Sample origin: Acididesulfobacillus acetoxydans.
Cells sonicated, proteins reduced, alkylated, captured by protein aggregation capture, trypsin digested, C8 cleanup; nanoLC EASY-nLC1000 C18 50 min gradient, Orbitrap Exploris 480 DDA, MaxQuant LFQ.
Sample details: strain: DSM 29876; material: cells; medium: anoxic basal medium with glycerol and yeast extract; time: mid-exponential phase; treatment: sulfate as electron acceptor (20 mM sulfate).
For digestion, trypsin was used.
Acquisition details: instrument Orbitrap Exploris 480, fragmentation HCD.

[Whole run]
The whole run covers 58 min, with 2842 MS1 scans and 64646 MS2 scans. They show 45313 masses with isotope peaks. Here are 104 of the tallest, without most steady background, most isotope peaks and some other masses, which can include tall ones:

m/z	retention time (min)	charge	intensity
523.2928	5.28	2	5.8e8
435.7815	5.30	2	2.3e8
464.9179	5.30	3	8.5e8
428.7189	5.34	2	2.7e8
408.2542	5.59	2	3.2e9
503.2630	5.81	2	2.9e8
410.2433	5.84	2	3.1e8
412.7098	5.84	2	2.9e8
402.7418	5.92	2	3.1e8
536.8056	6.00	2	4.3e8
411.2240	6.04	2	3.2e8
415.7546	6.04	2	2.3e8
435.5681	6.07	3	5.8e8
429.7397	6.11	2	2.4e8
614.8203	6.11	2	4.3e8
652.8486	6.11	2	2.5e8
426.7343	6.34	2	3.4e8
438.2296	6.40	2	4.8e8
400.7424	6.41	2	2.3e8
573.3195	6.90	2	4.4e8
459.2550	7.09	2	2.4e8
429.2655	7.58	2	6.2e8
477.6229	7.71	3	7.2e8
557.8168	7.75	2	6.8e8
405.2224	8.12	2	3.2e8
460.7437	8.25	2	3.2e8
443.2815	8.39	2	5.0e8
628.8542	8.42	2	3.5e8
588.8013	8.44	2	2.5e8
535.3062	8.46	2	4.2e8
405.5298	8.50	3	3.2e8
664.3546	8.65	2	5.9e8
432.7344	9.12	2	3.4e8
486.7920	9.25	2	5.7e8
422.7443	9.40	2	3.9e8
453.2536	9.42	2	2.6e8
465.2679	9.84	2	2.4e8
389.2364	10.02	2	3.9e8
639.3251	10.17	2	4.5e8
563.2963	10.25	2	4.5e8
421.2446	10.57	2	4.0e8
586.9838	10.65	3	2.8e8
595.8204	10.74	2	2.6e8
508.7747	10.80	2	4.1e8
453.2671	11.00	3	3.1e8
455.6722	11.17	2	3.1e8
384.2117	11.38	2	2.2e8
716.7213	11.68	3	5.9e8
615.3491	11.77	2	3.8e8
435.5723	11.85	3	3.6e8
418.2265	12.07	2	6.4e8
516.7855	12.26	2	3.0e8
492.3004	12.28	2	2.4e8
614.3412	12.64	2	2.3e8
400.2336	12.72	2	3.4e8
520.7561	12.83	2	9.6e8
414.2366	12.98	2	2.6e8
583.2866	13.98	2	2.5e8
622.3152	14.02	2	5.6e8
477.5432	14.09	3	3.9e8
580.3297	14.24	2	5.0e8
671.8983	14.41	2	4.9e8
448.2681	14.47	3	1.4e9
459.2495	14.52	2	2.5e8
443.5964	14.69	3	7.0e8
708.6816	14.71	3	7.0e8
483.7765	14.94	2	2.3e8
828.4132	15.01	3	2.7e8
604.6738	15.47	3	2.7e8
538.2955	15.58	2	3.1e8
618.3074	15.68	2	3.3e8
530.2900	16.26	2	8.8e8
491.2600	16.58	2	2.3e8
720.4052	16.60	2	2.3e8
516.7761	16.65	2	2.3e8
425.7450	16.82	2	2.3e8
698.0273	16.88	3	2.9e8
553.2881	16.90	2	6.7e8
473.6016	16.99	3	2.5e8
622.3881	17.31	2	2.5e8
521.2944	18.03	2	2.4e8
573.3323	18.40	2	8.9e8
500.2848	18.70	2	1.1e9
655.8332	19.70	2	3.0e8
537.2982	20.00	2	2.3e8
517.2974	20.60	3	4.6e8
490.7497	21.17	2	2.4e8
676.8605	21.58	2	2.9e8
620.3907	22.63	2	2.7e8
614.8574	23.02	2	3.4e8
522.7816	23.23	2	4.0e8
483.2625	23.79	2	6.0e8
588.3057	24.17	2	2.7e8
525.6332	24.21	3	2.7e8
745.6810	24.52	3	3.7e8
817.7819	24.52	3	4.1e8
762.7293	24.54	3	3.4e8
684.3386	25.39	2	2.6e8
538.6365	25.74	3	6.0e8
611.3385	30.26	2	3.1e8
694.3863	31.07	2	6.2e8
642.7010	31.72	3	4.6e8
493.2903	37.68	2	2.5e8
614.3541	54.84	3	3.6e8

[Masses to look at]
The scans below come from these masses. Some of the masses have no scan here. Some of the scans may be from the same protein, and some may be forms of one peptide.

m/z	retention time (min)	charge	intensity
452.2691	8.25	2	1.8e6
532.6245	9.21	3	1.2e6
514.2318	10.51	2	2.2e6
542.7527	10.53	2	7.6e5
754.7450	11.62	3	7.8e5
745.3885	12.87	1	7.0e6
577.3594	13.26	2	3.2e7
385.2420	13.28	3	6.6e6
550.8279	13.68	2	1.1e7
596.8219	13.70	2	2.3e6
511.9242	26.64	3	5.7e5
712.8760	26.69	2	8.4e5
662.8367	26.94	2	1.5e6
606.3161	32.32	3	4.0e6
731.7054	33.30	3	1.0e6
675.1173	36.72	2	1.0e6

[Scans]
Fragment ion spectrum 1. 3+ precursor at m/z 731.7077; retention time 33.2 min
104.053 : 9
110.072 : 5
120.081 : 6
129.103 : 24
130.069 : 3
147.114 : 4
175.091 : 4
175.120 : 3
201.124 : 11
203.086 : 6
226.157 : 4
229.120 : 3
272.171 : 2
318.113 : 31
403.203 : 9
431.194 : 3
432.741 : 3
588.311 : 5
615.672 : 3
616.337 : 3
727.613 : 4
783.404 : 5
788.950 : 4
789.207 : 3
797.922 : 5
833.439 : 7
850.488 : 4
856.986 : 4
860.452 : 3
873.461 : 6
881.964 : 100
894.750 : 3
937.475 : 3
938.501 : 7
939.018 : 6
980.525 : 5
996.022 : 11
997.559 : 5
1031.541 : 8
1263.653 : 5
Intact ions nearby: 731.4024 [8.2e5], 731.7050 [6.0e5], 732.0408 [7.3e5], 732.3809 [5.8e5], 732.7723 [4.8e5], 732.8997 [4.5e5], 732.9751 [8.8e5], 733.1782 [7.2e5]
Potential peptides:
1. MADIPAGALIREGDSLYASSR - fairly high, 90%
Source protein: Flagella basal body rod protein (DEACI_0244, A0A8S0WHV4)
Labelled peaks: imm. M (104.053) | a2 (175.091) | y1 (175.120) | SL internal (201.124) | b2 (203.086) | DI internal (229.120) | b3 (318.113) | y4-NH3 (403.203) | b4 (431.194) | y7 (783.404) | y15++ (797.922) | y16++ (833.439) | y17-NH3++ (873.461) | y17++ (881.964) | y18++ (938.501) | y19++ (996.022) | y20++ (1031.541)

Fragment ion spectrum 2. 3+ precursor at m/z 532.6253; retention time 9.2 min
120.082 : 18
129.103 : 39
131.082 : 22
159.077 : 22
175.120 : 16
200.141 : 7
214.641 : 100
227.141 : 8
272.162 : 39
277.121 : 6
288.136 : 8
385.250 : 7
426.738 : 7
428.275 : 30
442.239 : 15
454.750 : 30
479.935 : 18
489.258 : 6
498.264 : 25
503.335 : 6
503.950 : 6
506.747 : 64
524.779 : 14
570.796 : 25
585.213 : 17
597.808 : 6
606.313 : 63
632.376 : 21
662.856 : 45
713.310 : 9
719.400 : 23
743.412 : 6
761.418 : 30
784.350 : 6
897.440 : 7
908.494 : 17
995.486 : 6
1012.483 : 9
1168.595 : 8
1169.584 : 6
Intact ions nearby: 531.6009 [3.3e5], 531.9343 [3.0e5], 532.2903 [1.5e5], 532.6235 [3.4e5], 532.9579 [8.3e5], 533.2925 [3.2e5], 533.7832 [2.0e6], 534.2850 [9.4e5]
Potential peptides:
1. SALLAKPEENDPRR - high, 99%
Source protein: D-tagatose-1,6-bisphosphate aldolase subunit GatY (DEACI_1561, A0A8S0W2R3)
Labelled peaks: a2 (131.082) | b2 (159.077) | y1 (175.120) | AK internal (200.141) | y3++ (214.641) | b3 (272.162) | b4 (385.250) | y3 (428.275) | y11+++ (442.239) | y12+++ (479.935) | y8++ (506.747) | y9++ (570.796) | y10++ (606.313) | y11++ (662.856) | y12++ (719.400) | y8 (1012.483) | b11 (1168.595)

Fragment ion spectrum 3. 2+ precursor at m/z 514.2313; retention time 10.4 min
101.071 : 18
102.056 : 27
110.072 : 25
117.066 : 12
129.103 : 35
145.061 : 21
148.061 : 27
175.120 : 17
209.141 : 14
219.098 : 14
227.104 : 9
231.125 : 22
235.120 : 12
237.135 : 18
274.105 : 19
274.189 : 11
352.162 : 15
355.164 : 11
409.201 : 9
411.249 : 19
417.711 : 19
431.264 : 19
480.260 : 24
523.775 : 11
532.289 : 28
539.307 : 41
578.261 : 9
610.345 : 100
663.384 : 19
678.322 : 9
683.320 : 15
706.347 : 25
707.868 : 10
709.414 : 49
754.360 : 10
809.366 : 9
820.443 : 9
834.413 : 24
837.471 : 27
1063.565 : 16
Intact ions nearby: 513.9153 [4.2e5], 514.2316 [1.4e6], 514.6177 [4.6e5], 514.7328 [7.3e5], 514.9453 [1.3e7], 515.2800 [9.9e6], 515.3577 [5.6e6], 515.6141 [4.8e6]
Potential peptides:
1. SGEAPHVMAE - high, 99%
Source protein: Drug resistance transporter EmrB/QacA subfamily (DEACI_0229, A0A8S0VVJ1)
Labelled peaks: imm. E (102.056) | imm. H (110.072) | a2 (117.066) | b2 (145.061) | y1 (148.061) | y2 (219.098) | b3 (274.105) | b7 (678.322) | y6 (683.320) | y7 (754.360) | b8 (809.366)
Apparently also in the isolation window: KHVDPEQVAQHVR, charge 3, m/z 514.95; its peaks: y1 (175.120) | y2 (274.189) | y3 (411.249) | b4 (480.260) | y4 (539.307) | y5 (610.345) | y6 (709.414) | b7 (834.413) | y7 (837.471) | y9 (1063.565)

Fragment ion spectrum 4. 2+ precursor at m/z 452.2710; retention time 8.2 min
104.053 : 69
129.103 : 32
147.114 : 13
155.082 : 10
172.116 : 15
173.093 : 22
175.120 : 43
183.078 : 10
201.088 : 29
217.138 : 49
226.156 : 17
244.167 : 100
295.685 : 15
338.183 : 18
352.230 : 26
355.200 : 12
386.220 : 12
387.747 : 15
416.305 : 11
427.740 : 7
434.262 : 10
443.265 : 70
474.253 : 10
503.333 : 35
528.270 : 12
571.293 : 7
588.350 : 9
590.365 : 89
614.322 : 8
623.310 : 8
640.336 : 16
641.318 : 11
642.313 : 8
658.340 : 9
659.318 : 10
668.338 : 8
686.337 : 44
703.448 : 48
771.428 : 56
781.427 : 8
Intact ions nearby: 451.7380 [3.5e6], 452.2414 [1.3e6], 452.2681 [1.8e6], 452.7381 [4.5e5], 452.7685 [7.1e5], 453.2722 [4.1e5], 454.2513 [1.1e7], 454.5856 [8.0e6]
Potential peptides:
1. EALSSLKR - high, 99%
Source protein: Antitoxin (DEACI_0484, A0A8S0WVT3)
Labelled peaks: a2 (173.093) | y1 (175.120) | b2-H2O (183.078) | b2 (201.088) | y5++ (295.685) | y6++ (352.230) | y7++ (387.747) | y3 (416.305) | prec-H2O++ (443.265) | y4 (503.333) | y5 (590.365) | y6 (703.448)

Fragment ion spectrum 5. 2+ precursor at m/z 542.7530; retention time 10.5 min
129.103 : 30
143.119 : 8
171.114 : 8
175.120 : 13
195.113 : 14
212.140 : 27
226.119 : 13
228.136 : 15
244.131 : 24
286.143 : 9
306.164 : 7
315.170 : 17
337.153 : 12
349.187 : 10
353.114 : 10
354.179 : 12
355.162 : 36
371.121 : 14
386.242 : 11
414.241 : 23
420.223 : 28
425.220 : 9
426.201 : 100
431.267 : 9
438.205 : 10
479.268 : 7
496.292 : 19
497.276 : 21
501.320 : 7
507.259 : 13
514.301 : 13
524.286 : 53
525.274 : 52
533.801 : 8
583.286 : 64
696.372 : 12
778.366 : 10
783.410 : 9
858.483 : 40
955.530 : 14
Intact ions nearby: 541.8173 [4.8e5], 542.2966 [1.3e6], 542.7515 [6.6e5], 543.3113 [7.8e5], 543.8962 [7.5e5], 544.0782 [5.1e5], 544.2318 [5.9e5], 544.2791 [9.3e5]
Potential peptides:
1. EGDSLYASSR - high, 99%
Source protein: Flagella basal body rod protein (DEACI_0244, A0A8S0WHV4)
Labelled peaks: y1 (175.120) | y3 (349.187) | b4-H2O (371.121) | y4 (420.223) | y5 (583.286) | y6 (696.372) | y7 (783.410)

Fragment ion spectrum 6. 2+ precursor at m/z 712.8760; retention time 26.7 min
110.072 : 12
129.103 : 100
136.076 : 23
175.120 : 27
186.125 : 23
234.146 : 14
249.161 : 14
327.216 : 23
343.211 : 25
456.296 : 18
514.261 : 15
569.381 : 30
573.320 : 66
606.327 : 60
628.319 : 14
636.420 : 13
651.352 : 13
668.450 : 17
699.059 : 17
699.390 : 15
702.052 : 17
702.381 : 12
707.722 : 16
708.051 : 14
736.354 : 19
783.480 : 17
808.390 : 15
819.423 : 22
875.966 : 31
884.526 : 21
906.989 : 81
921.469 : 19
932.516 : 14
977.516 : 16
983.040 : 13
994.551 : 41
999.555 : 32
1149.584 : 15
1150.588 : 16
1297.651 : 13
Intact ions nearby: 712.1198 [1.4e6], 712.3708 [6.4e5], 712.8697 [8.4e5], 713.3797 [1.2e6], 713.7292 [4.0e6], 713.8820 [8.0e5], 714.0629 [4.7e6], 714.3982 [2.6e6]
Potential peptides:
1. KFEVLSDPFQSK - fairly high, 90%
Source protein: Conserved protein (DEACI_0900, A0A8S0W217)
Labelled peaks: y1-H2O (129.103) | y2 (234.146) | y5 (606.327) | y7 (808.390) | b7 (819.423) | y8 (921.469) | y10 (1149.584) | y10 isotope (1150.588)
Apparently also in the isolation window: GKAWKFGHDIDTDVIIPAR, charge 3, m/z 713.72; its peaks: y1 (175.120) | b2 (186.125) | y3 (343.211) | y4 (456.296) | y5 (569.381) | y6 (668.450) | y7 (783.480) | y8 (884.526) | y9 (999.555)

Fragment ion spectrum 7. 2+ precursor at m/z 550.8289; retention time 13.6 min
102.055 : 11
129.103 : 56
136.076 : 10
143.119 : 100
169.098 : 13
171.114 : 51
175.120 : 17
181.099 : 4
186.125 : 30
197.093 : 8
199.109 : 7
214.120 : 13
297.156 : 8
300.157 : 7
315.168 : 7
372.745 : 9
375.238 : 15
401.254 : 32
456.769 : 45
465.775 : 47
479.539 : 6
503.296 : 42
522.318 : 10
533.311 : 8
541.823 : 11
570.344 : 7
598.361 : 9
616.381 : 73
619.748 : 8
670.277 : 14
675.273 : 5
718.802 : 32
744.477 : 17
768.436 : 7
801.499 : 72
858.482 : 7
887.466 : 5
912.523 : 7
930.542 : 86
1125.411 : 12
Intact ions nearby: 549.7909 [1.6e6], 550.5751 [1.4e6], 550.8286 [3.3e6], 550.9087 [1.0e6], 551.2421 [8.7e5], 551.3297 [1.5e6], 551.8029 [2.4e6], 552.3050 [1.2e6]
Potential peptides:
1. GIEGKIQSIR - high, 99%
Source protein: CTP synthase (pyrG, A0A8S0XAF1)
Labelled peaks: imm. E (102.055) | a2 (143.119) | b2 (171.114) | y1 (175.120) | GK internal (186.125) | EGK-H2O internal (297.156) | b3 (300.157) | EGK internal (315.168) | y6++ (372.745) | y3 (375.238) | y7++ (401.254) | y8-H2O++ (456.769) | y8++ (465.775) | y4 (503.296) | y9++ (522.318) | prec-H2O++ (541.823) | b6 (598.361) | y5 (616.381) | y6 (744.477) | y7 (801.499) | y8-H2O (912.523) | y8 (930.542)

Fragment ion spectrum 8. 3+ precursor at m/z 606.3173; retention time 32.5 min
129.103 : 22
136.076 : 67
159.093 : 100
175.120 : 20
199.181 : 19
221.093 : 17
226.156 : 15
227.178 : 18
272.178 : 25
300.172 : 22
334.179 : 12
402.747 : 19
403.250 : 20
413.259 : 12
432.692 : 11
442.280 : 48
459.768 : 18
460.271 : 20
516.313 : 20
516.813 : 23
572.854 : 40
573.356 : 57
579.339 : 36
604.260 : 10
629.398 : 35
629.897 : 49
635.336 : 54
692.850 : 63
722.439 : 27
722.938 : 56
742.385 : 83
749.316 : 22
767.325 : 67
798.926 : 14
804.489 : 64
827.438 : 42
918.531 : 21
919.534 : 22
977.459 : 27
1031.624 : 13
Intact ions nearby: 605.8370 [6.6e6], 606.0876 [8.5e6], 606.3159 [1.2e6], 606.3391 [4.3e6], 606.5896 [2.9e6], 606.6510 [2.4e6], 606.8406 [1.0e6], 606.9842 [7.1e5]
Potential peptides:
1. YGIVDGELFSERLYR - fairly high, 90%
Source protein: UTP--glucose-1-phosphate uridylyltransferase (DEACI_0267, A0A8S0WVJ6)
Labelled peaks: imm. Y (136.076) | y1 (175.120) | b2 (221.093) | b3 (334.179) | y10++ (635.336) | y11++ (692.850) | y12++ (742.385) | y13++ (798.926) | y14++ (827.438)
Apparently also in the isolation window: DSGEKSYPIWLLLNPKHPAVR, charge 4, m/z 605.84; its peaks: y4 (442.280) | y5 (579.339) | b6 (604.260) | b7 (767.325) | y7 (804.489) | y8 (918.531) | b9 (977.459)

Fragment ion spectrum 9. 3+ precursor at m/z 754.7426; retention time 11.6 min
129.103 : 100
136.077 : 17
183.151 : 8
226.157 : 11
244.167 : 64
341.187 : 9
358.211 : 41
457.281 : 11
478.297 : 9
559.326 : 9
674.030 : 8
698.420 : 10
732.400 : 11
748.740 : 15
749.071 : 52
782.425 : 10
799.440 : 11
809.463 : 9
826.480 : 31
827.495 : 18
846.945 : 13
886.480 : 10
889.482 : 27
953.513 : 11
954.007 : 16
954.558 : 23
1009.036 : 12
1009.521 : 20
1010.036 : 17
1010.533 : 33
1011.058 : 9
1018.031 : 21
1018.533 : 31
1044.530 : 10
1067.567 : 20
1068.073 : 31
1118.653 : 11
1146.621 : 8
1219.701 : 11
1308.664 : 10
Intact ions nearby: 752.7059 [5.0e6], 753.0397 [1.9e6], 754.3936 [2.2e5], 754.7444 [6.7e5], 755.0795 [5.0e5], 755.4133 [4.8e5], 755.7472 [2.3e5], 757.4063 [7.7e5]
Potential peptides:
1. KVQENTVSSATYKQQIVNPK - high, 99%
Source protein: Conserved protein (DEACI_0900, A0A8S0W217)
Labelled peaks: y1-H2O (129.103) | imm. Y (136.077) | y2-H2O (226.157) | y2 (244.167) | y3-NH3 (341.187) | y3 (358.211) | y4 (457.281) | y9++ (559.326) | y6 (698.420) | y13++ (732.400) | prec-H2O+++ (748.740) | prec-NH3+++ (749.071) | b7-NH3 (782.425) | b7 (799.440) | y7-NH3 (809.463) | y7 (826.480) | b15++ (846.945) | b8 (886.480) | y16++ (889.482) | y17++ (954.007) | y18-H2O++ (1009.036) | y18-NH3++ (1009.521) | b18++ (1010.036) | b18++ isotope (1010.533) | y18++ (1018.031) | y18++ isotope (1018.533) | b10 (1044.530) | y19++ (1067.567) | y19++ isotope (1068.073) | b12 (1308.664)

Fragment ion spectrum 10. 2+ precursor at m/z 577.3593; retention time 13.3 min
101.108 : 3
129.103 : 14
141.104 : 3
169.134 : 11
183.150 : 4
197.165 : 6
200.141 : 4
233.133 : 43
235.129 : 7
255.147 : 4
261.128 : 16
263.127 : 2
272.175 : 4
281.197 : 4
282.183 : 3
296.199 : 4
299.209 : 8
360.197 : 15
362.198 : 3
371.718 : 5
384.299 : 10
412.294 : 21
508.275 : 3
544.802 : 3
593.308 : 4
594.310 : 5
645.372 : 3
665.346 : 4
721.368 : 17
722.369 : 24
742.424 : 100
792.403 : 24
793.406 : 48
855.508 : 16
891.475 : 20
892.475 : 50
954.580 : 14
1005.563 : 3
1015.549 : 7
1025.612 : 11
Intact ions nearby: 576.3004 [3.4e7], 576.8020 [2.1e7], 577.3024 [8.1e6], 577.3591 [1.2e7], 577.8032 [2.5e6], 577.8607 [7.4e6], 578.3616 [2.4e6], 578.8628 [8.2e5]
Potential peptides:
1. KAVIPAAGLGTR - fairly high, 90%
Source protein: UTP--glucose-1-phosphate uridylyltransferase (DEACI_0267, A0A8S0WVJ6)
Labelled peaks: a1 (101.108) | b2 (200.141) | b3-H2O (281.197) | b3-NH3 (282.183) | b3 (299.209) | y8++ (371.718) | a4 (384.299) | b4 (412.294) | y7 (645.372) | y8 (742.424) | y9 (855.508) | y10 (954.580) | y11 (1025.612)
Apparently also in the isolation window: M(ox)IVAGASAYPR, charge 2, m/z 576.30; its peaks: b2 (261.128) | y2 (272.175) | b3 (360.197) | y5 (593.308) | y7 (721.368) | y8 (792.403) | y9 (891.475)

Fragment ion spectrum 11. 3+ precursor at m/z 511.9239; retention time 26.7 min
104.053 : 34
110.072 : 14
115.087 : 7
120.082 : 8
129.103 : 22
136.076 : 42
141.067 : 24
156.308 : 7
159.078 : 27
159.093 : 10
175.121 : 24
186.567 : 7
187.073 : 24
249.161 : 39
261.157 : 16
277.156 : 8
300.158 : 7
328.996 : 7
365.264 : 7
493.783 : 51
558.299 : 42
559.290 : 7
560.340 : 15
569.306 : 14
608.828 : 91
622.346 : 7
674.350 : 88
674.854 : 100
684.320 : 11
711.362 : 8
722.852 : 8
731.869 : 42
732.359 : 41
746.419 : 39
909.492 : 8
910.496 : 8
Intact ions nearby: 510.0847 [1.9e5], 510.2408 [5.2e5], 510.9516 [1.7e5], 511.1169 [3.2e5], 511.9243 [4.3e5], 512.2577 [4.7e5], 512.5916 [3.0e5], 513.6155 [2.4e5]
Potential peptides:
1. ADMTEWRQIVER - high, 99%
Source protein: CTP synthase (pyrG, A0A8S0XAF1)
Labelled peaks: imm. M (104.053) | a2 (159.078) | imm. W (159.093) | y1 (175.121) | b2 (187.073) | y7++ (493.783) | y8++ (558.299) | y9++ (608.828) | y10++ (674.350) | y10++ isotope (674.854) | y11-H2O++ (722.852) | y11++ (731.869)

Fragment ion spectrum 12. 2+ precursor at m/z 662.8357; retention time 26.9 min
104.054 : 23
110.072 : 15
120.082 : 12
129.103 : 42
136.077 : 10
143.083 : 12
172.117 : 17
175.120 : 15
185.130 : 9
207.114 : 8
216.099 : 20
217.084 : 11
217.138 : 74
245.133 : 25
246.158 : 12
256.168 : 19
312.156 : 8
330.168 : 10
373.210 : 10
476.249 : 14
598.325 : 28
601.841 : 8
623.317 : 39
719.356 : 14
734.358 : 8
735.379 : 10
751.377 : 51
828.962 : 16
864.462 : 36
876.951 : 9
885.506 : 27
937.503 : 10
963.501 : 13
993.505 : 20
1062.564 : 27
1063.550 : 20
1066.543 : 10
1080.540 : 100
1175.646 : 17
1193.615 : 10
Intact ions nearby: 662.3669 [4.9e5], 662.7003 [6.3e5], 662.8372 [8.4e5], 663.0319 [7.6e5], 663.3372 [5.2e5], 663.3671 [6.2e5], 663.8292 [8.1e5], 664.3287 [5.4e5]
Potential peptides:
1. MLSELQFTEAR - high, 99%
Source protein: Antitoxin of toxin-antitoxin, RelE / RelB, TA system (DEACI_0409, A0A8S0VVR5)
Labelled peaks: imm. M (104.054) | imm. F (120.082) | y1 (175.120) | SE internal (217.084) | a2 (217.138) | b2 (245.133) | y2 (246.158) | LSE-H2O internal (312.156) | LSE internal (330.168) | y4 (476.249) | y5 (623.317) | y6-NH3 (734.358) | y6 (751.377) | y7 (864.462) | y8 (993.505) | y9 (1080.540) | y10 (1193.615)

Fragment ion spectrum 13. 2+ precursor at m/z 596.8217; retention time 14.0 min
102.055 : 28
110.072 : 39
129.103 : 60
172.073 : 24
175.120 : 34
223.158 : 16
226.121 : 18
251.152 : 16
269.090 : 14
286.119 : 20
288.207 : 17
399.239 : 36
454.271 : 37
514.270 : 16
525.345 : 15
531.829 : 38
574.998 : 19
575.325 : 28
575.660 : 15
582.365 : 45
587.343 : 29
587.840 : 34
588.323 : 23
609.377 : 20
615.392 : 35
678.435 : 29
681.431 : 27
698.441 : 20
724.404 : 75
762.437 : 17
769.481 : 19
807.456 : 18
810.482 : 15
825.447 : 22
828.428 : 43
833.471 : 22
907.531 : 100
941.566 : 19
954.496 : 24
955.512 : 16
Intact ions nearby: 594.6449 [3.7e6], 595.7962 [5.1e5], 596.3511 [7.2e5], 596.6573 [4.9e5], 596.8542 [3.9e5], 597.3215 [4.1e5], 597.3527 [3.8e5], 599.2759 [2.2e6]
Potential peptides:
1. NGNPEVGPPAIK - high, 99%
Source protein: Carbohydrate ABC transporter substrate-binding protein, CUT1 (DEACI_0061, A0A8S0Y4K7)
Labelled peaks: imm. E (102.055) | y1-H2O (129.103) | b2 (172.073) | b3-NH3 (269.090) | b3 (286.119) | y9++ (454.271) | y5 (525.345) | y6 (582.365) | prec-NH3++ (588.323) | y7 (681.431) | y8 (810.482) | y9 (907.531)
Apparently also in the isolation window: RIEPLDTEAM(ox)AQIRK, charge 3, m/z 596.32; its peaks: b3 (399.239) | b5 (609.377) | b6 (724.404) | y6 (762.437) | y7 (833.471) | b8 (954.496)

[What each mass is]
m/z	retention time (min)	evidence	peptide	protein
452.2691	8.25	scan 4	EALSSLKR	Antitoxin (A0A8S0WVT3)
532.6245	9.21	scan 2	SALLAKPEENDPRR	D-tagatose-1,6-bisphosphate aldolase subunit GatY (A0A8S0W2R3)
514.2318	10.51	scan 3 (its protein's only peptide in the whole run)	SGEAPHVMAE	Drug resistance transporter EmrB/QacA subfamily (A0A8S0VVJ1) (rests on one peptide)
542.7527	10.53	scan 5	EGDSLYASSR	Flagella basal body rod protein (A0A8S0WHV4)
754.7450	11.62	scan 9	KVQENTVSSATYKQQIVNPK	Conserved protein (A0A8S0W217)
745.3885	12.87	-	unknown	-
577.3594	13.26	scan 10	KAVIPAAGLGTR	UTP--glucose-1-phosphate uridylyltransferase (A0A8S0WVJ6)
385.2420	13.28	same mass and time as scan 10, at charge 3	KAVIPAAGLGTR	UTP--glucose-1-phosphate uridylyltransferase (A0A8S0WVJ6)
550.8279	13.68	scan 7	GIEGKIQSIR	pyrG
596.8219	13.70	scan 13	NGNPEVGPPAIK	Carbohydrate ABC transporter substrate-binding protein, CUT1 (A0A8S0Y4K7)
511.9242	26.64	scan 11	ADMTEWRQIVER	pyrG
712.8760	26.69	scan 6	KFEVLSDPFQSK	Conserved protein (A0A8S0W217)
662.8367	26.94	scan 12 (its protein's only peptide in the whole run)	MLSELQFTEAR	Antitoxin of toxin-antitoxin, RelE / RelB, TA system (A0A8S0VVR5) (rests on one peptide)
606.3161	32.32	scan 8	YGIVDGELFSERLYR	UTP--glucose-1-phosphate uridylyltransferase (A0A8S0WVJ6)
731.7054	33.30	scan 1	MADIPAGALIREGDSLYASSR	Flagella basal body rod protein (A0A8S0WHV4)
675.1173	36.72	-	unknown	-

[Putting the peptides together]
- Scans 1 and 5: 2 peptides of Flagella basal body rod protein (DEACI_0244, A0A8S0WHV4). These scans cover residues 164-184 of its 244 residues.
- Scans 6 and 9: 2 peptides of Conserved protein (DEACI_0900, A0A8S0W217). These scans cover residues 131-142 and 273-292 of its 412 residues.
- Scans 7 and 11: 2 peptides of CTP synthase (pyrG, A0A8S0XAF1). These scans cover residues 273-284 and 360-369 of its 535 residues.
- Scans 8 and 10: 2 peptides of UTP--glucose-1-phosphate uridylyltransferase (DEACI_0267, A0A8S0WVJ6). These scans cover residues 6-17 and 170-184 of its 295 residues.